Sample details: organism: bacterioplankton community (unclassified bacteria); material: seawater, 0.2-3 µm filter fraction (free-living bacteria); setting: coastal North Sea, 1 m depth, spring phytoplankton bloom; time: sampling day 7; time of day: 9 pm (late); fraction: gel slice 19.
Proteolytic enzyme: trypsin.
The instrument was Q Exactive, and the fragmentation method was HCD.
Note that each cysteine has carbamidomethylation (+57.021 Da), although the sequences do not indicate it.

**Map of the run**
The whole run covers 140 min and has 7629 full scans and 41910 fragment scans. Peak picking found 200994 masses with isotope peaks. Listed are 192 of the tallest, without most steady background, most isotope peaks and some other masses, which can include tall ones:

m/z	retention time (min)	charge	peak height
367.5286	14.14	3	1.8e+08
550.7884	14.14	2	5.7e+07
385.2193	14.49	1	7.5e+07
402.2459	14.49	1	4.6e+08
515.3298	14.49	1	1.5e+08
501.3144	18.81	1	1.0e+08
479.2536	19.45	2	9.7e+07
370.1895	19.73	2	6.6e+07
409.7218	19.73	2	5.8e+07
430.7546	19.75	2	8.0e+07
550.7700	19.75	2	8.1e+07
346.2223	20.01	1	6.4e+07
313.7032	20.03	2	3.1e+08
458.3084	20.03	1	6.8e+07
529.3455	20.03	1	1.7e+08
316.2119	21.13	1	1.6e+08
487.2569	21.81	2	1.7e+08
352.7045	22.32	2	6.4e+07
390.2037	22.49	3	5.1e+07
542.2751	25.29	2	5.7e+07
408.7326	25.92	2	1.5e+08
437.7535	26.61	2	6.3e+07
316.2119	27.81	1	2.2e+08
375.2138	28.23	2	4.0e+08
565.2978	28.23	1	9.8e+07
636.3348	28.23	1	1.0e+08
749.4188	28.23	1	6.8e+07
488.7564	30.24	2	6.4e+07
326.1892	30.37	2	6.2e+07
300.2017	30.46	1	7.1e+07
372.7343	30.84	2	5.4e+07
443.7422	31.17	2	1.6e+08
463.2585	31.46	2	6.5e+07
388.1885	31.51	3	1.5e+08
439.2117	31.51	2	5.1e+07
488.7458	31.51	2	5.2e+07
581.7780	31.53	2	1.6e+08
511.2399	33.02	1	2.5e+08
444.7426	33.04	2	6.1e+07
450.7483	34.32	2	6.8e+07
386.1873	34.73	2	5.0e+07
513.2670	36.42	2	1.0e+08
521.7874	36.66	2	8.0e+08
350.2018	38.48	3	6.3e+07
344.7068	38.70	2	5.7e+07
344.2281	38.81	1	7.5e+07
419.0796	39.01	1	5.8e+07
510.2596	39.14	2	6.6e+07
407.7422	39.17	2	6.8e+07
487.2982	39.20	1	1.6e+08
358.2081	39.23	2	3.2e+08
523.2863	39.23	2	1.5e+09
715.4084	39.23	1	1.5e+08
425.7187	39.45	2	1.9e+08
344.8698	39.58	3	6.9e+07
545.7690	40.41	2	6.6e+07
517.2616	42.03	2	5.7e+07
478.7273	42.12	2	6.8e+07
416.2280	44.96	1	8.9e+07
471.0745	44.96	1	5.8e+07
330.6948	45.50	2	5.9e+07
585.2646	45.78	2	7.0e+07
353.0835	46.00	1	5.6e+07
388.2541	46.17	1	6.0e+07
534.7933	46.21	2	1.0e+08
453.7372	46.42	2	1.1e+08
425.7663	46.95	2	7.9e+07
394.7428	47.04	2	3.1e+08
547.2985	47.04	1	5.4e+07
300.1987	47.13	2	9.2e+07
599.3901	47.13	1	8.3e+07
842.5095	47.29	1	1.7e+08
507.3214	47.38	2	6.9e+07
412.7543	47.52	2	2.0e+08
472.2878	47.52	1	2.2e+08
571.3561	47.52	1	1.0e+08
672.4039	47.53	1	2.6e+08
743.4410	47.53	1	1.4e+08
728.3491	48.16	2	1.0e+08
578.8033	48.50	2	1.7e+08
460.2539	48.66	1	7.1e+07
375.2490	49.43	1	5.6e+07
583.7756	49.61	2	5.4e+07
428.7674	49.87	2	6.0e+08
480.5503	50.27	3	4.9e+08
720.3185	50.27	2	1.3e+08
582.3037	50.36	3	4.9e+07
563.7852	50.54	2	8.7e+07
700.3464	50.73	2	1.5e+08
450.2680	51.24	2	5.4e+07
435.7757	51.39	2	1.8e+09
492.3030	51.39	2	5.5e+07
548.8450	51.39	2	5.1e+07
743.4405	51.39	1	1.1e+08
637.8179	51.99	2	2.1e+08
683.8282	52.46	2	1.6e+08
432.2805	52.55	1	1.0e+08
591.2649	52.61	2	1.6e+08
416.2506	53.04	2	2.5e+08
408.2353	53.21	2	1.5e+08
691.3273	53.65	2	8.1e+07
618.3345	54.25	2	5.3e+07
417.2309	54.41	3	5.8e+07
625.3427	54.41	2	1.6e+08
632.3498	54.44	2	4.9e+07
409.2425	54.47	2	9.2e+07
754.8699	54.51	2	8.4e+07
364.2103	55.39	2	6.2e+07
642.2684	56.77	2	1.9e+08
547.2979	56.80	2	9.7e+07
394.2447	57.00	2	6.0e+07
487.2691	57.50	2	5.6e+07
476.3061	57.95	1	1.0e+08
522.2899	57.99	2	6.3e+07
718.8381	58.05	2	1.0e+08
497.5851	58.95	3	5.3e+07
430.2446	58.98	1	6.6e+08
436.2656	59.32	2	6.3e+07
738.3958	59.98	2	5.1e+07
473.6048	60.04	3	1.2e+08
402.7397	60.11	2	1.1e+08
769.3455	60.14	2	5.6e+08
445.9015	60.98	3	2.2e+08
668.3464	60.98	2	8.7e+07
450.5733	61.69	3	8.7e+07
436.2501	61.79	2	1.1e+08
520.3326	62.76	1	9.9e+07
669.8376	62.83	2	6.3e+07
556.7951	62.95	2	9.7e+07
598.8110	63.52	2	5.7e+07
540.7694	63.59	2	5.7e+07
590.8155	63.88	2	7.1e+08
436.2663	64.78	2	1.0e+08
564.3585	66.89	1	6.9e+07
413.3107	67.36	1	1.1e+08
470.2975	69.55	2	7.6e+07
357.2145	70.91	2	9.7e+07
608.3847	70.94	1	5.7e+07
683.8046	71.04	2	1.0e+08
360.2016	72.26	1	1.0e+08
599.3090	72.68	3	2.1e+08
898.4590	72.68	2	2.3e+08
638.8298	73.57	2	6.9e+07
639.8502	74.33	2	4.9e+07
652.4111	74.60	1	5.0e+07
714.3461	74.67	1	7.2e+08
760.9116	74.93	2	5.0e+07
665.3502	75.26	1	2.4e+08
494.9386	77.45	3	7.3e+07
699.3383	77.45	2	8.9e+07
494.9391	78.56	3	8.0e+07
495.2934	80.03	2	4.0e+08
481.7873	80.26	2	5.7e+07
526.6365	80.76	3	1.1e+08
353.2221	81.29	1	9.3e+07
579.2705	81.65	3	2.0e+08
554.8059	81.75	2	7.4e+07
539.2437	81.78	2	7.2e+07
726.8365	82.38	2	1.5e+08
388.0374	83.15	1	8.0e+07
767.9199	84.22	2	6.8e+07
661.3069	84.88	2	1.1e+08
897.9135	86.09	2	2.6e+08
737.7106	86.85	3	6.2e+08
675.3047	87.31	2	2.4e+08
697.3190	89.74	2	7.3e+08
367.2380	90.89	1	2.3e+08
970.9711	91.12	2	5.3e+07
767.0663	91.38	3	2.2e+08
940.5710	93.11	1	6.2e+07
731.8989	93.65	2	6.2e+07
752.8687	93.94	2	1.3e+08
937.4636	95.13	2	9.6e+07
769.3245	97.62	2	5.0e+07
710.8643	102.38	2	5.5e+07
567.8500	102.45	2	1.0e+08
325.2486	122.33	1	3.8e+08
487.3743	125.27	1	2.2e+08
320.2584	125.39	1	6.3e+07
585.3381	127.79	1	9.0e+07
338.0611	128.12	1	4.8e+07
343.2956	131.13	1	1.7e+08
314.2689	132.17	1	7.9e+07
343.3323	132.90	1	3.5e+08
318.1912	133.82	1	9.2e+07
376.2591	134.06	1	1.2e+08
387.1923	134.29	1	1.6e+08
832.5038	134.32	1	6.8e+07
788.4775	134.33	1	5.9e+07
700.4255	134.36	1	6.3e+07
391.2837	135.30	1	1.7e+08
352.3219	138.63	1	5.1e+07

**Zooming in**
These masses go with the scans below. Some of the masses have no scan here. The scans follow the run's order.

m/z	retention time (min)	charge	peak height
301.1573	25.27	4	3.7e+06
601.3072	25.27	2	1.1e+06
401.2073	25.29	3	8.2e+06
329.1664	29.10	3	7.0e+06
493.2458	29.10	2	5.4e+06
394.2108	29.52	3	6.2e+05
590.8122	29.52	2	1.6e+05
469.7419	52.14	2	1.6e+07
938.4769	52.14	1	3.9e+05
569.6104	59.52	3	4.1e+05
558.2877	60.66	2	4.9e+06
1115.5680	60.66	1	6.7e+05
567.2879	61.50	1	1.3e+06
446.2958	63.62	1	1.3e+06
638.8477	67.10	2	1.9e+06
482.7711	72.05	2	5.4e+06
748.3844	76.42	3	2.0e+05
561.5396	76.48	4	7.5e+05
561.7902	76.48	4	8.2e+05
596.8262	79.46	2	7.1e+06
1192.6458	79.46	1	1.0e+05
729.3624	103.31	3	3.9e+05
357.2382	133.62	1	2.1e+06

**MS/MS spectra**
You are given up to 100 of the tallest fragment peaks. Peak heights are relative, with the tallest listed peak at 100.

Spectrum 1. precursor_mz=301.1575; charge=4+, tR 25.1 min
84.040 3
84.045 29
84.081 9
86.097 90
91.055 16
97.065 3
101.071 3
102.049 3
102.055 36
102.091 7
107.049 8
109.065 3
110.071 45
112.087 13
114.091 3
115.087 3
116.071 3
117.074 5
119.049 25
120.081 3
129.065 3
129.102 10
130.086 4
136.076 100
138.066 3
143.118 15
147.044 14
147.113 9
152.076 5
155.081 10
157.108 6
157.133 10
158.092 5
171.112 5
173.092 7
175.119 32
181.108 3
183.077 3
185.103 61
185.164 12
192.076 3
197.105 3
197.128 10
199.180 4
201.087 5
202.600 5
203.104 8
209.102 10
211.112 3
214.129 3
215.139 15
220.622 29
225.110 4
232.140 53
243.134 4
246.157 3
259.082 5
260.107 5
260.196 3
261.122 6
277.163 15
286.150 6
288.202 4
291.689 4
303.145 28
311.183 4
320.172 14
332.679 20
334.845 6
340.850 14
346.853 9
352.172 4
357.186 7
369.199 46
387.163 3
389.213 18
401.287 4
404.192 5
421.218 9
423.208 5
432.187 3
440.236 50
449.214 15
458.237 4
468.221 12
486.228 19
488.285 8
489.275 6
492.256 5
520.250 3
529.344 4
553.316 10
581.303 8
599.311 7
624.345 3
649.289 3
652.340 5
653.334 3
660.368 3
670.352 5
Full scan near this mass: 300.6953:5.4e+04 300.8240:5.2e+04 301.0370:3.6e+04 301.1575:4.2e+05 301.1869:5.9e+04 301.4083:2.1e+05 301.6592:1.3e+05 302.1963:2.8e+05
Suggested sequence: YREAELAHGR
Reliability: confident
Fragment assignments: 84.045 = imm(E-H2O); 86.097 = imm(L/I); 102.055 = imm(E); 110.071 = imm(H); 112.087 = imm(R-NH3); 136.076 = imm(Y); 152.076 = b2-NH3++; 157.108 = y1-H2O+; 158.092 = y1-NH3+; 173.092 = EA-CO internal; 175.119 = y1+; 181.108 = AH-CO internal; 183.077 = EA-H2O internal; 185.103 = y3++; 201.087 = EA internal; 209.102 = AH internal; 214.129 = y2-H2O+; 215.139 = EL-CO internal; 220.622 = y4++; 225.110 = b3++; 232.140 = y2+; 243.134 = EL internal; 277.163 = y5++; 286.150 = RE internal; 303.145 = b2-NH3+; 320.172 = b2+; 332.679 = y6-H2O++; 346.853 = y9+++; 352.172 = y3-NH3+; 357.186 = REA internal; 369.199 = y3+; 421.218 = a3+; 423.208 = y4-NH3+; 432.187 = b3-NH3+; 440.236 = y4+; 449.214 = b3+; 486.228 = REAE internal; 492.256 = a4+; 520.250 = b4+; 553.316 = y5+; 649.289 = b5+

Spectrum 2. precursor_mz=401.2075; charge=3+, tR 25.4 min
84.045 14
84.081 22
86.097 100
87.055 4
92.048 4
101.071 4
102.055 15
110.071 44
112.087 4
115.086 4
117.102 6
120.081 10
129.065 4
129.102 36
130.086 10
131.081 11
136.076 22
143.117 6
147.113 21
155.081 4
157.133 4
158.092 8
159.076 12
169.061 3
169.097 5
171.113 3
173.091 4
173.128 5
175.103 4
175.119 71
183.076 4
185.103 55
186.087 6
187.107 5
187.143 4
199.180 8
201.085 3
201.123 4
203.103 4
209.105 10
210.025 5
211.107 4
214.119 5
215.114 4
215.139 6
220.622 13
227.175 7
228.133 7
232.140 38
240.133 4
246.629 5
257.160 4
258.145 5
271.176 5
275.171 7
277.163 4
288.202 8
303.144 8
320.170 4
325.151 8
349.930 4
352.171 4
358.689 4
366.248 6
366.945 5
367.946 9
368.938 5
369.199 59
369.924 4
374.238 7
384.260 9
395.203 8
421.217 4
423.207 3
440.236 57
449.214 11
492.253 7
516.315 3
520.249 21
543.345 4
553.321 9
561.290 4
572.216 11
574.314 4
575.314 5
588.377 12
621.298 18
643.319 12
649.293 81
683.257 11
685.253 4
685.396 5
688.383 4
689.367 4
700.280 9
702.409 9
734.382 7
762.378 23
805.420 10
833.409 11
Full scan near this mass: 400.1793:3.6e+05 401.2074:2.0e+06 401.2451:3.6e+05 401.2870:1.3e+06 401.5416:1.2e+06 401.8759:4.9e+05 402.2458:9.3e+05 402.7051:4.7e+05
The same neutral mass as scan 1, at another charge and at about the same time. The peaks in common include that scan's y1+, y2+, y3+, y3++, y4+, y4++, y5+ and y5++.
Suggested sequence: YREAELAHGR
Reliability: confident
Fragment assignments: 84.045 = imm(E-H2O); 86.097 = imm(L/I); 102.055 = imm(E); 110.071 = imm(H); 112.087 = imm(R-NH3); 136.076 = imm(Y); 158.092 = y1-NH3+; 173.091 = EA-CO internal; 175.119 = y1+; 183.076 = EA-H2O internal; 185.103 = y3++; 201.085 = EA internal; 209.105 = AH internal; 215.114 = y2-NH3+; 220.622 = y4++; 232.140 = y2+; 277.163 = y5++; 303.144 = b2-NH3+; 320.170 = b2+; 325.151 = b5++; 352.171 = y3-NH3+; 369.199 = y3+; 395.203 = prec-H2O+++; 421.217 = a3+; 423.207 = y4-NH3+; 440.236 = y4+; 449.214 = b3+; 492.253 = a4+; 520.249 = b4+; 553.321 = y5+; 621.298 = a5+; 649.293 = b5+; 734.382 = a6+; 762.378 = b6+; 805.420 = a7+; 833.409 = b7+

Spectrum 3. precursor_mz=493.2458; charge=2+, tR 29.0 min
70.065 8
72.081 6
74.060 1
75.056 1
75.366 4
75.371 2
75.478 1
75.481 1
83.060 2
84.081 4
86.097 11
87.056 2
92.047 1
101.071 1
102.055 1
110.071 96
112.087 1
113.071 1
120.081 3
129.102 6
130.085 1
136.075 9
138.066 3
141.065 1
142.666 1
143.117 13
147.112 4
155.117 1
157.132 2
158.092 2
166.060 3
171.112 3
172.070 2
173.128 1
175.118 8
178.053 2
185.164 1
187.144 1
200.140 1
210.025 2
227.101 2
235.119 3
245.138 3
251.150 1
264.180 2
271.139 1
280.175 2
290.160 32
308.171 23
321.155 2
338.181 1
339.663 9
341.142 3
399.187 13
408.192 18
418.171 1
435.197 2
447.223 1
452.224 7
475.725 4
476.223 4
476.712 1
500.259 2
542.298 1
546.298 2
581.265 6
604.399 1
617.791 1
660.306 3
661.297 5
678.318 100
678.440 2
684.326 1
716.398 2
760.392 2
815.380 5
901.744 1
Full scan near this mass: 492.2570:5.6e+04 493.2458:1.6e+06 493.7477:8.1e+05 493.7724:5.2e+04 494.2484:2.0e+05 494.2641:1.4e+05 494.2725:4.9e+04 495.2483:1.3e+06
Suggested sequence: GIHPENYR
Reliability: confident
Fragment assignments: 70.065 = imm(P); 86.097 = imm(L/I); 87.056 = imm(N); 102.055 = imm(E); 110.071 = imm(H); 112.087 = imm(R-NH3); 136.075 = imm(Y); 143.117 = a2+; 158.092 = y1-NH3+; 171.112 = b2+; 175.118 = y1+; 227.101 = PE internal; 235.119 = HP internal; 251.150 = IH internal; 280.175 = a3+; 290.160 = b3-H2O+; 308.171 = b3+; 321.155 = y2-NH3+; 338.181 = y2+; 339.663 = y5++; 341.142 = PEN internal; 399.187 = y6-H2O++; 408.192 = y6++; 435.197 = y3-NH3+; 452.224 = y3+; 581.265 = y4+; 660.306 = y5-H2O+; 661.297 = y5-NH3+; 678.318 = y5+; 815.380 = y6+

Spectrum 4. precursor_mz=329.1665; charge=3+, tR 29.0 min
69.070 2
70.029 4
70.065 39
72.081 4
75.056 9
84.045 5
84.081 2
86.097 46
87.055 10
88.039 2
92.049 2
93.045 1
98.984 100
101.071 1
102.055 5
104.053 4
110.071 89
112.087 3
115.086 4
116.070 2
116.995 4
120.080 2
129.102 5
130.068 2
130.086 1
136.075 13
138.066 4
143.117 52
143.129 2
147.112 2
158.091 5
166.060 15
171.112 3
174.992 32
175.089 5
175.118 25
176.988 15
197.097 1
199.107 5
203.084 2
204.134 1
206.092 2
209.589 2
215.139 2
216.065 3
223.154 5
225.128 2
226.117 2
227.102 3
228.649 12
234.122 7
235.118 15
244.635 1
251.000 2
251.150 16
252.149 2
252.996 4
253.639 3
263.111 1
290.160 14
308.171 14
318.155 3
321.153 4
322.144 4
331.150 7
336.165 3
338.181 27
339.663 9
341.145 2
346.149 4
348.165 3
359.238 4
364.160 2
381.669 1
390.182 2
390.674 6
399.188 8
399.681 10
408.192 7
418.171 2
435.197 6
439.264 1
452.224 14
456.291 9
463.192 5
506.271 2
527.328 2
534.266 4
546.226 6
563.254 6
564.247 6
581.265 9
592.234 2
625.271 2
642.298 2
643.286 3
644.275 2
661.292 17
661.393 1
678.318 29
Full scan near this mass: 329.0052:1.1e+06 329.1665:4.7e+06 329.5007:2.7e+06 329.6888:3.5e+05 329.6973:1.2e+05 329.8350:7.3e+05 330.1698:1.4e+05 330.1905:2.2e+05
The same neutral mass as scan 3, at another charge and at about the same time. Shared peaks include scan 3's b3+, y1+, y2+, y3+, y4+, y5+, y5++ and y6++.
Suggested sequence: GIHPENYR
Reliability: confident
Fragment assignments: 70.065 = imm(P); 84.045 = imm(E-H2O); 86.097 = imm(L/I); 87.055 = imm(N); 102.055 = imm(E); 110.071 = imm(H); 112.087 = imm(R-NH3); 136.075 = imm(Y); 143.117 = a2+; 158.091 = y1-NH3+; 171.112 = b2+; 175.118 = y1+; 199.107 = PE-CO internal; 223.154 = IH-CO internal; 227.102 = PE internal; 235.118 = HP internal; 251.150 = IH internal; 290.160 = b3-H2O+; 308.171 = b3+; 321.153 = y2-NH3+; 331.150 = y5-NH3++; 338.181 = y2+; 339.663 = y5++; 341.145 = PEN internal; 346.149 = HPE-H2O internal; 364.160 = HPE internal; 399.188 = y6-H2O++; 399.681 = y6-NH3++; 408.192 = y6++; 435.197 = y3-NH3+; 452.224 = y3+; 506.271 = a5+; 534.266 = b5+; 563.254 = y4-H2O+; 581.265 = y4+; 661.292 = y5-NH3+; 678.318 = y5+

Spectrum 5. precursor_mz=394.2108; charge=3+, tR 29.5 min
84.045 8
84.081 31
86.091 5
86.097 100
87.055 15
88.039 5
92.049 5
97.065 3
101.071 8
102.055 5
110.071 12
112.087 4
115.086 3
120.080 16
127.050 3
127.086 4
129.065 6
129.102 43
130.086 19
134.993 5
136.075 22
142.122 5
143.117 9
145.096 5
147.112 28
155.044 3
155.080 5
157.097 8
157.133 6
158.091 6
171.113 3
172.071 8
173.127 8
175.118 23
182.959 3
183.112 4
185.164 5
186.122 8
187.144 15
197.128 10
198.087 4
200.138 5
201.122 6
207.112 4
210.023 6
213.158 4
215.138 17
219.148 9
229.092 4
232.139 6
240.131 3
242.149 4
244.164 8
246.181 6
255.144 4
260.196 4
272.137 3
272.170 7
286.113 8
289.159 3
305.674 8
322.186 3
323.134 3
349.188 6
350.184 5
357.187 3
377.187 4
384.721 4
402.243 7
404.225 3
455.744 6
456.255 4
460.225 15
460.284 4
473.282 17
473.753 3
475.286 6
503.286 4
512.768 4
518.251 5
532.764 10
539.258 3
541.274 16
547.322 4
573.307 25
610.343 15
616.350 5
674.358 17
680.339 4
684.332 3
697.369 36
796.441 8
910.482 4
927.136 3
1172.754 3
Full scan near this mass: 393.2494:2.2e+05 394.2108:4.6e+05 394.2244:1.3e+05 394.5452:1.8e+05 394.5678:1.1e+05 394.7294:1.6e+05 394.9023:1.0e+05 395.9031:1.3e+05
Suggested sequence: VGNNVSHALNR
Reliability: confident
Fragment assignments: 86.097 = imm(L/I); 87.055 = imm(N); 110.071 = imm(H); 112.087 = imm(R-NH3); 129.102 = a2+; 157.097 = b2+; 158.091 = y1-NH3+; 175.118 = y1+; 272.137 = y2-NH3+; 286.113 = GNN internal; 289.159 = y2+; 305.674 = y5++; 322.186 = HAL internal; 349.188 = y6++; 402.243 = y3+; 455.744 = y8++; 456.255 = y4-NH3+; 473.282 = y4+; 512.768 = y9++; 532.764 = y10-NH3++; 541.274 = y10++; 610.343 = y5+; 680.339 = y6-NH3+; 697.369 = y6+; 796.441 = y7+; 910.482 = y8+

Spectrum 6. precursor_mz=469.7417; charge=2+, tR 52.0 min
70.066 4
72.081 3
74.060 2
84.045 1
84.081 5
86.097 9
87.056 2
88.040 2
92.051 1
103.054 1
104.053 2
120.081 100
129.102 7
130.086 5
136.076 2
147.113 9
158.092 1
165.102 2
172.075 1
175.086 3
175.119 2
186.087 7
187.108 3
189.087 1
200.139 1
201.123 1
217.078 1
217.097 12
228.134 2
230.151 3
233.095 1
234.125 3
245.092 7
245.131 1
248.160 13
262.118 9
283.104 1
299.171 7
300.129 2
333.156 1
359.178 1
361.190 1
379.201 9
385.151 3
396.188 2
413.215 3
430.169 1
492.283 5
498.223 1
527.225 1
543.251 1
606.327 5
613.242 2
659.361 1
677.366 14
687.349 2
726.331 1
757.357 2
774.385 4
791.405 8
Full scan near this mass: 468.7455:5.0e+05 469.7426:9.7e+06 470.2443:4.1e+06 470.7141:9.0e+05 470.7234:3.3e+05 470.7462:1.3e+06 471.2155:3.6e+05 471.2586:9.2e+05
Suggested sequence: FNANLMTK
Reliability: confident
Fragment assignments: 74.060 = imm(T); 84.081 = imm(K-NH3); 86.097 = imm(L/I); 87.056 = imm(N); 104.053 = imm(M); 120.081 = imm(F); 129.102 = y1-H2O+; 130.086 = y1-NH3+; 147.113 = y1+; 158.092 = NA-CO internal; 186.087 = NA internal; 200.139 = NL-CO internal; 228.134 = NL internal; 230.151 = y2-H2O+; 233.095 = MT internal; 234.125 = a2+; 245.092 = b2-NH3+; 245.131 = LM internal; 248.160 = y2+; 262.118 = b2+; 299.171 = ANL internal; 300.129 = NAN internal; 333.156 = b3+; 361.190 = y3-H2O+; 379.201 = y3+; 413.215 = NANL internal; 430.169 = b4-NH3+; 492.283 = y4+; 543.251 = b5-NH3+; 606.327 = y5+; 677.366 = y6+; 774.385 = y7-NH3+; 791.405 = y7+

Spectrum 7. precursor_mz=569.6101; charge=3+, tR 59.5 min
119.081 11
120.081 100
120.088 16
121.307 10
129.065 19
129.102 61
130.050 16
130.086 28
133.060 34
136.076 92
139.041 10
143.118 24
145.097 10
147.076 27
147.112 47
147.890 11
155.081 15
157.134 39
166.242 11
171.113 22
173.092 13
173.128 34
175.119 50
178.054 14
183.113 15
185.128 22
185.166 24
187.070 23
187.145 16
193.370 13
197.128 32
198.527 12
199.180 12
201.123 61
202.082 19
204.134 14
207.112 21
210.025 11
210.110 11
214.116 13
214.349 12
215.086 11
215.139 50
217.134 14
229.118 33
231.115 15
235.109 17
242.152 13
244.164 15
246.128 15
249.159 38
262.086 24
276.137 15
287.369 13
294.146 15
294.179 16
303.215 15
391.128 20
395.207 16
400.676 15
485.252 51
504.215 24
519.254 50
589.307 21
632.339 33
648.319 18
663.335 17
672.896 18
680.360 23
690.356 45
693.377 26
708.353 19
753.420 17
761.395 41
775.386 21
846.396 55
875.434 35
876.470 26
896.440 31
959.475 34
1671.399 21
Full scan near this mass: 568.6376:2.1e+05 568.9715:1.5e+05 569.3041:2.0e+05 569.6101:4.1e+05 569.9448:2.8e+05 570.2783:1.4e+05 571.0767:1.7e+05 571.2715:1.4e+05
Suggested sequence: none found

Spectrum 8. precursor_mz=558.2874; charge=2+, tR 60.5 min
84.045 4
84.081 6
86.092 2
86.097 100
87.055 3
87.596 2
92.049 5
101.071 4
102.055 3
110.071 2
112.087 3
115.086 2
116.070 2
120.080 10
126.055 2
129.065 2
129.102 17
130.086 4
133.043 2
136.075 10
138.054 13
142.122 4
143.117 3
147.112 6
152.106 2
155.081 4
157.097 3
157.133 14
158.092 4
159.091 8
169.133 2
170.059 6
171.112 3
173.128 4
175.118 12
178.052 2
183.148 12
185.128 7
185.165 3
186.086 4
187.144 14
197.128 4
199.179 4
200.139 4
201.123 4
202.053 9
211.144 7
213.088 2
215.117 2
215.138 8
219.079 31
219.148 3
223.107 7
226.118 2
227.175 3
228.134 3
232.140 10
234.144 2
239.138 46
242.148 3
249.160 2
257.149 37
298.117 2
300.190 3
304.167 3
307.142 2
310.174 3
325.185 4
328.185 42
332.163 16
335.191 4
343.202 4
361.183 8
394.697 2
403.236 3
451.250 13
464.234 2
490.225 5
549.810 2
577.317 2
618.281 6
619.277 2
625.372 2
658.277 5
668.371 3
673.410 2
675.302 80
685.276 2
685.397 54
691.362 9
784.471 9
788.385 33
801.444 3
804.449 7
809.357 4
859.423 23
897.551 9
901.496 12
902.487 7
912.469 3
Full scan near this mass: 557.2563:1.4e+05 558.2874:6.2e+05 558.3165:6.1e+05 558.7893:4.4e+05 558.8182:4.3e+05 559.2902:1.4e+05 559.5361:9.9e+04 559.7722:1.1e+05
Suggested sequence: [Acetyl]-TIAIGQEEGR
Reliability: confident
Fragment assignments: 84.045 = imm(E-H2O); 86.097 = imm(L/I); 101.071 = imm(Q); 102.055 = imm(E); 112.087 = imm(R-NH3); 116.070 = a1+; 143.117 = IG-CO internal; 157.133 = IA-CO internal; 158.092 = y1-NH3+; 171.112 = IG internal; 175.118 = y1+; 185.128 = IA internal; 186.086 = GQ internal; 232.140 = y2+; 239.138 = b2-H2O+; 242.148 = AIG internal; 257.149 = b2+; 300.190 = a3+; 310.174 = b3-H2O+; 328.185 = b3+; 361.183 = y3+; 394.697 = y7++; 490.225 = y4+; 618.281 = y5+; 658.277 = y6-NH3+; 675.302 = y6+; 788.385 = y7+; 859.423 = y8+

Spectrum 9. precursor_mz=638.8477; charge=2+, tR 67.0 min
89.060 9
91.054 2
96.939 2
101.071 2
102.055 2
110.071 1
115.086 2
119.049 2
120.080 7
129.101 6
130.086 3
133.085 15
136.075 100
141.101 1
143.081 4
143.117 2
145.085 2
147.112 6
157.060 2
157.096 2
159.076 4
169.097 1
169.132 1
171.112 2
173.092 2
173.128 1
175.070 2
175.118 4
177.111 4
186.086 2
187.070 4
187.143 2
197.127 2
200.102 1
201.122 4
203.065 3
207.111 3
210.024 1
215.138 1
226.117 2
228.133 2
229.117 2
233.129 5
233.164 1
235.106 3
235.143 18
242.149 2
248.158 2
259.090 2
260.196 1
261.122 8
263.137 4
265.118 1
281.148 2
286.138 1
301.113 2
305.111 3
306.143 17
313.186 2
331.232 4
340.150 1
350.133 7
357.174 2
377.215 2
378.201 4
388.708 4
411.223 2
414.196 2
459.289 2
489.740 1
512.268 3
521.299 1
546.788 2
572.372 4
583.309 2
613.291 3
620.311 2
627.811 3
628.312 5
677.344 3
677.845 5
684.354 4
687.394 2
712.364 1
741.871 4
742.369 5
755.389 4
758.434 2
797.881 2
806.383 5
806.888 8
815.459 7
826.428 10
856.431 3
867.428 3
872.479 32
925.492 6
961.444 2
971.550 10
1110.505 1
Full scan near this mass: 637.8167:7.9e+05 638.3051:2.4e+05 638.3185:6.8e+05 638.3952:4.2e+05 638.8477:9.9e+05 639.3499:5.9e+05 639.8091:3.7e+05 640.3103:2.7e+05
Suggested sequence: AAYVGGADLQALK
Reliability: confident
Fragment assignments: 101.071 = imm(Q); 115.086 = a2+; 129.101 = y1-H2O+; 130.086 = y1-NH3+; 136.075 = imm(Y); 143.081 = b2+; 147.112 = y1+; 157.096 = VG internal; 186.086 = GGA internal; 200.102 = QA internal; 201.122 = DL-CO internal; 207.111 = AY-CO internal; 229.117 = DL internal; 235.106 = AY internal; 235.143 = YV-CO internal; 242.149 = LQ internal; 260.196 = y2+; 263.137 = YV internal; 301.113 = GGAD internal; 306.143 = b3+; 313.186 = LQA internal; 331.232 = y3+; 357.174 = DLQ internal; 459.289 = y4+; 572.372 = y5+; 687.394 = y6+; 758.434 = y7+; 815.459 = y8+; 872.479 = y9+; 971.550 = y10+
Likely also present: DAYVAATATYTK (2+, m/z 637.82): 187.070 = b2+; 248.158 = y2+; 350.133 = b3+; 411.223 = y3+; 512.268 = y4+; 583.309 = y5+; 684.354 = y6+; 755.389 = y7+; 826.428 = y8+; 925.492 = y9+

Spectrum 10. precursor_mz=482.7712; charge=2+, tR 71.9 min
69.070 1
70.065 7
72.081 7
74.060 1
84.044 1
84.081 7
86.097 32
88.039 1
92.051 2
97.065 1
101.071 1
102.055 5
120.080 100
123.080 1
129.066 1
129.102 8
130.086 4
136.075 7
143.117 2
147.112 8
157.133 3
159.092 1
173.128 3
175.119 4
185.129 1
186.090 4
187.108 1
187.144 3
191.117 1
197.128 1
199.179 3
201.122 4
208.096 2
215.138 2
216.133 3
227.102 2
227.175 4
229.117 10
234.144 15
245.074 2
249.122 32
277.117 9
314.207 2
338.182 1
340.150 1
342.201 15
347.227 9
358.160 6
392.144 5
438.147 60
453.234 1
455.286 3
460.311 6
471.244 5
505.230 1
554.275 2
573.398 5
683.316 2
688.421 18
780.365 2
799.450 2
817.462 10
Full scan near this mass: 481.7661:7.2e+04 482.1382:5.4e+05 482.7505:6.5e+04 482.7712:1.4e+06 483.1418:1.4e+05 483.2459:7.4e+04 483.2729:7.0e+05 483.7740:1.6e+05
Suggested sequence: FEDLIISK
Reliability: confident
Fragment assignments: 84.044 = imm(E-H2O); 84.081 = imm(K-NH3); 86.097 = imm(L/I); 88.039 = imm(D); 102.055 = imm(E); 120.080 = imm(F); 129.102 = y1-H2O+; 130.086 = y1-NH3+; 147.112 = y1+; 173.128 = IS-CO internal; 199.179 = LI-CO internal; 201.122 = IS internal; 216.133 = y2-H2O+; 227.175 = LI internal; 229.117 = DL internal; 234.144 = y2+; 245.074 = ED internal; 249.122 = a2+; 277.117 = b2+; 314.207 = IIS internal; 340.150 = EDL-H2O internal; 342.201 = DLI internal; 347.227 = y3+; 358.160 = EDL internal; 392.144 = b3+; 455.286 = DLII internal; 460.311 = y4+; 471.244 = EDLI internal; 505.230 = b4+; 573.398 = y5+; 688.421 = y6+; 799.450 = y7-H2O+; 817.462 = y7+

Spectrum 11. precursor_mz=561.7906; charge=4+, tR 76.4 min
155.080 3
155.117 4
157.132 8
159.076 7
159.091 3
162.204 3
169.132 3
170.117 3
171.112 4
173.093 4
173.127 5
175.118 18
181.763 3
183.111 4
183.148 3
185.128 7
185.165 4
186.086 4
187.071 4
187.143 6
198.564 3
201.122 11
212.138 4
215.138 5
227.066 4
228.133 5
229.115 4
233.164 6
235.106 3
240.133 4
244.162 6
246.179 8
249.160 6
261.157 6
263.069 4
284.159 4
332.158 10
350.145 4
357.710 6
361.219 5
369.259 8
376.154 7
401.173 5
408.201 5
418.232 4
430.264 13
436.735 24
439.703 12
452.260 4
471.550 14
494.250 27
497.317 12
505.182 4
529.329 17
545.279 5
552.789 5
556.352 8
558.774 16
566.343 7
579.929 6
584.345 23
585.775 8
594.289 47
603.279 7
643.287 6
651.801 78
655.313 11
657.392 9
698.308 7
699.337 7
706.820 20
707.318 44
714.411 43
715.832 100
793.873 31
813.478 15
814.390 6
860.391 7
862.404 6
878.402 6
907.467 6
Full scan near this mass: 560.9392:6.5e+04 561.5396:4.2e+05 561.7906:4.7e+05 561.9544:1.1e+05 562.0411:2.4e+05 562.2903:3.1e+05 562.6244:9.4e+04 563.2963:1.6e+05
Suggested sequence: KTSIVQGVQDAEDRLNEANR via the M+1 peak
Reliability: confident
Fragment assignments: 159.076 = DA-CO internal; 173.127 = SI-CO internal; 175.118 = y1+; 183.111 = SI-H2O internal; 186.086 = QG internal; 187.071 = DA internal; 201.122 = SI internal; 212.138 = b2-H2O+; 228.133 = VQ internal; 357.710 = b7++; 401.173 = EDR internal; 430.264 = b4+; 436.735 = y7++; 494.250 = y8++; 529.329 = b5+; 558.774 = y9++; 585.775 = y10-NH3++; 594.289 = y10++; 603.279 = y5+; 643.287 = y11-NH3++; 651.801 = y11++; 657.392 = b6+; 699.337 = y6-NH3+; 706.820 = y12-H2O++; 707.318 = y12-NH3++; 714.411 = b7+; 715.832 = y12++; 793.873 = y14++; 813.478 = b8+

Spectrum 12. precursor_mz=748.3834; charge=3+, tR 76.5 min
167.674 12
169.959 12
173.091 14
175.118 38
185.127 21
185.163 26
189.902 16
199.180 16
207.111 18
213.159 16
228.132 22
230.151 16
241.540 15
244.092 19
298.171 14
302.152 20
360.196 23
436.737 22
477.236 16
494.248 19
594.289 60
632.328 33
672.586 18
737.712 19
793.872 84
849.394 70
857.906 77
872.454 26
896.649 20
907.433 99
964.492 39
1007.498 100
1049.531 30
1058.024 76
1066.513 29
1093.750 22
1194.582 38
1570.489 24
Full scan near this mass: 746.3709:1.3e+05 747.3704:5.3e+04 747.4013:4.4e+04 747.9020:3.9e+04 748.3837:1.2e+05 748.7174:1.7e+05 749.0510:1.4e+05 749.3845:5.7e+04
Suggested sequence: KTSIVQGVQDAEDRLNEANR
Reliability: confident
Fragment assignments: 175.118 = y1+; 185.163 = IV-CO internal; 213.159 = IV internal; 228.132 = VQ internal; 230.151 = b2+; 244.092 = QD internal; 302.152 = y5++; 360.196 = y3+; 436.737 = y7++; 494.248 = y8++; 594.289 = y10++; 793.872 = y14++; 849.394 = y15-NH3++; 857.906 = y15++; 872.454 = y7+; 907.433 = y16++; 1007.498 = y18++; 1058.024 = y19++

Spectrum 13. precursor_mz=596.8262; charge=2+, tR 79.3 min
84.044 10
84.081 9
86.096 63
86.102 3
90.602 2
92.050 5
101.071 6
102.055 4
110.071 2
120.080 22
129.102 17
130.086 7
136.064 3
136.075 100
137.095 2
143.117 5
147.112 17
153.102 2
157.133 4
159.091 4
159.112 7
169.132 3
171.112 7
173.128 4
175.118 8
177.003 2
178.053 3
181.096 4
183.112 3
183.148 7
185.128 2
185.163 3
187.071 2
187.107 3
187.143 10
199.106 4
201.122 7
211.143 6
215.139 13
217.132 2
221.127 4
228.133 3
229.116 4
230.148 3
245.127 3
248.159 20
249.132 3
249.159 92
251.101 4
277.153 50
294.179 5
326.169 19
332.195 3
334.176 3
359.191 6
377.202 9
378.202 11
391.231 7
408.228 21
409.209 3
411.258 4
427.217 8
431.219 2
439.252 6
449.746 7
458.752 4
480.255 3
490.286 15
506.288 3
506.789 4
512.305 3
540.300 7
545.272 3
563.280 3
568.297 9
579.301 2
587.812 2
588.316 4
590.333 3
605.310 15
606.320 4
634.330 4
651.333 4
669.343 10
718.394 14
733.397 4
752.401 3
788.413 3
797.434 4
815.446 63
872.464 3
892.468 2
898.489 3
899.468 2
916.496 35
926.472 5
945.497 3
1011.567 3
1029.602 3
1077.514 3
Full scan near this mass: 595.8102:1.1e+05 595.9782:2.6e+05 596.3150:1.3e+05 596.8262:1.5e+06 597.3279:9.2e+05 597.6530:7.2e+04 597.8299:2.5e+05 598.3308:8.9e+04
Suggested sequence: YLTPLDIETK
Reliability: confident
Fragment assignments: 84.044 = imm(E-H2O); 84.081 = imm(K-NH3); 86.096 = imm(L/I); 102.055 = imm(E); 129.102 = y1-H2O+; 130.086 = y1-NH3+; 136.075 = imm(Y); 147.112 = y1+; 171.112 = TP-CO internal; 181.096 = TP-H2O internal; 183.148 = PL-CO internal; 187.143 = LT-CO internal; 199.106 = TP internal; 201.122 = LD-CO internal; 211.143 = PL internal; 215.139 = LT internal; 229.116 = LD internal; 230.148 = y2-H2O+; 248.159 = y2+; 249.159 = a2+; 277.153 = b2+; 326.169 = PLD internal; 359.191 = y3-H2O+; 377.202 = y3+; 378.202 = b3+; 408.228 = y7++; 427.217 = TPLD internal; 439.252 = PLDI internal; 449.746 = y8-H2O++; 458.752 = y8++; 490.286 = y4+; 506.288 = y9-H2O++; 568.297 = PLDIE internal; 588.316 = prec-NH3++; 605.310 = y5+; 669.343 = PLDIET internal; 718.394 = y6+; 797.434 = y7-H2O+; 815.446 = y7+; 898.489 = y8-H2O+; 899.468 = y8-NH3+; 916.496 = y8+; 945.497 = b8+; 1011.567 = y9-H2O+

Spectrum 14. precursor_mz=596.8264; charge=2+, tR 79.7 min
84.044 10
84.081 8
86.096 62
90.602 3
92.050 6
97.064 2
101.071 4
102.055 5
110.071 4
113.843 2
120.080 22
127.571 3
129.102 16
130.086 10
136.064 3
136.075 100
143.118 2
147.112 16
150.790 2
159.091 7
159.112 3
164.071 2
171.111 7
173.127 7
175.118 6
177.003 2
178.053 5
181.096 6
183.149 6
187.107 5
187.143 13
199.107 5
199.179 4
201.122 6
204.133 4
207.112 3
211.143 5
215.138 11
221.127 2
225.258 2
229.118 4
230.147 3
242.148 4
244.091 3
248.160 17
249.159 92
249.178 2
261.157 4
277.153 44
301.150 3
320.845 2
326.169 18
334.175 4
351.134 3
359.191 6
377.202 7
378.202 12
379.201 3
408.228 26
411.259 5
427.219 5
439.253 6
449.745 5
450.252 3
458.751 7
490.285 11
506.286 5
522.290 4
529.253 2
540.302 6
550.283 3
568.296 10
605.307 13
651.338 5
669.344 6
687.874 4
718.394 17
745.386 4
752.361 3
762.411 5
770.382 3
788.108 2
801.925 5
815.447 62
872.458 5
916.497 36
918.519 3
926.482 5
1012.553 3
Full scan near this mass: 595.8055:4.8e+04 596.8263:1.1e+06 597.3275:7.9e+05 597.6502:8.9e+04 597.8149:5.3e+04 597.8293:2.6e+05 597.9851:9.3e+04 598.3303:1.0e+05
Same precursor as scan 13 and at about the same time. Recurring here: that scan's y3+, y4+, y5+, y6+, y7+, y7++, y8+ and y8++.
Suggested sequence: YLTPLDIETK
Reliability: confident
Fragment assignments: 84.044 = imm(E-H2O); 84.081 = imm(K-NH3); 86.096 = imm(L/I); 102.055 = imm(E); 129.102 = y1-H2O+; 130.086 = y1-NH3+; 136.075 = imm(Y); 147.112 = y1+; 171.111 = TP-CO internal; 181.096 = TP-H2O internal; 183.149 = PL-CO internal; 187.143 = LT-CO internal; 199.107 = TP internal; 201.122 = LD-CO internal; 211.143 = PL internal; 215.138 = LT internal; 229.118 = LD internal; 230.147 = y2-H2O+; 248.160 = y2+; 249.159 = a2+; 277.153 = b2+; 326.169 = PLD internal; 359.191 = y3-H2O+; 377.202 = y3+; 378.202 = b3+; 408.228 = y7++; 427.219 = TPLD internal; 439.253 = PLDI internal; 449.745 = y8-H2O++; 458.751 = y8++; 490.285 = y4+; 506.286 = y9-H2O++; 568.296 = PLDIE internal; 605.307 = y5+; 669.344 = PLDIET internal; 718.394 = y6+; 815.447 = y7+; 916.497 = y8+; 1012.553 = y9-NH3+

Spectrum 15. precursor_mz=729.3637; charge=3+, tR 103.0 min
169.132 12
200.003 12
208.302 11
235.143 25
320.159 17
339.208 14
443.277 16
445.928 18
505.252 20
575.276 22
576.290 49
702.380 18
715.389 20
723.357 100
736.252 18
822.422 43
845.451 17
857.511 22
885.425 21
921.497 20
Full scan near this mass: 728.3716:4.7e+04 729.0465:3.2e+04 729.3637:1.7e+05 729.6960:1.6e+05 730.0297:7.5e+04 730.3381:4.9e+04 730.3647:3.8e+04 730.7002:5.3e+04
Suggested sequence: VYGLSNVQAGEM[Oxidation]VVFACGLR
Reliability: probable
Fragment assignments: 235.143 = a2+; 320.159 = b3+; 505.252 = y4+; 576.290 = y5+; 723.357 = y6+; 822.422 = y7+; 921.497 = y8+

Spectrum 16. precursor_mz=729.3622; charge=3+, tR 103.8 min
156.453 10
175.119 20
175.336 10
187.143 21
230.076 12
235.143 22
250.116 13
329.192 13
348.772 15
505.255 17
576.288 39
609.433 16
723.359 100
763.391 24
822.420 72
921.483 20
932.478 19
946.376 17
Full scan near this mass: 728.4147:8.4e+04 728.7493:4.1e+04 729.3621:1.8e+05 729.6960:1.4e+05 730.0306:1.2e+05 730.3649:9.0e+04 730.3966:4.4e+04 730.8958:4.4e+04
Same precursor as scan 15. Shared peaks include scan 15's y4+, y5+, y6+, y7+ and y8+.
Suggested sequence: VYGLSNVQAGEM[Oxidation]VVFACGLR
Reliability: probable
Fragment assignments: 175.119 = y1+; 235.143 = a2+; 505.255 = y4+; 576.288 = y5+; 723.359 = y6+; 822.420 = y7+; 921.483 = y8+; 932.478 = b9+

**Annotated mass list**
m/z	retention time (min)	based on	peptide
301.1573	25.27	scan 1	YREAELAHGR
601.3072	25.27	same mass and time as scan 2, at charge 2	YREAELAHGR
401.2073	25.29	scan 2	YREAELAHGR
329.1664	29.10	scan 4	GIHPENYR
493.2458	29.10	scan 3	GIHPENYR
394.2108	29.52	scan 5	VGNNVSHALNR
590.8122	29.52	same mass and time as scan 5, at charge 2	VGNNVSHALNR
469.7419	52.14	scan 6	FNANLMTK
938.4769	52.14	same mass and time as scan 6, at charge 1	FNANLMTK
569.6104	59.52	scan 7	unknown
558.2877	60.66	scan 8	[Acetyl]-TIAIGQEEGR
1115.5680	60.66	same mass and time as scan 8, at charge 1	[Acetyl]-TIAIGQEEGR
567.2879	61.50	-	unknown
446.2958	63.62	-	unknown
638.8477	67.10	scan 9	AAYVGGADLQALK
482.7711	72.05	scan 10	FEDLIISK
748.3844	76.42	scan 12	KTSIVQGVQDAEDRLNEANR
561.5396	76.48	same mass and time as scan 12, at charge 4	KTSIVQGVQDAEDRLNEANR
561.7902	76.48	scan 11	KTSIVQGVQDAEDRLNEANR via the M+1 peak
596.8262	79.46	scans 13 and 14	YLTPLDIETK
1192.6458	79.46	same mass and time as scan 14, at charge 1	YLTPLDIETK
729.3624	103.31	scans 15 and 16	VYGLSNVQAGEM[Oxidation]VVFACGLR
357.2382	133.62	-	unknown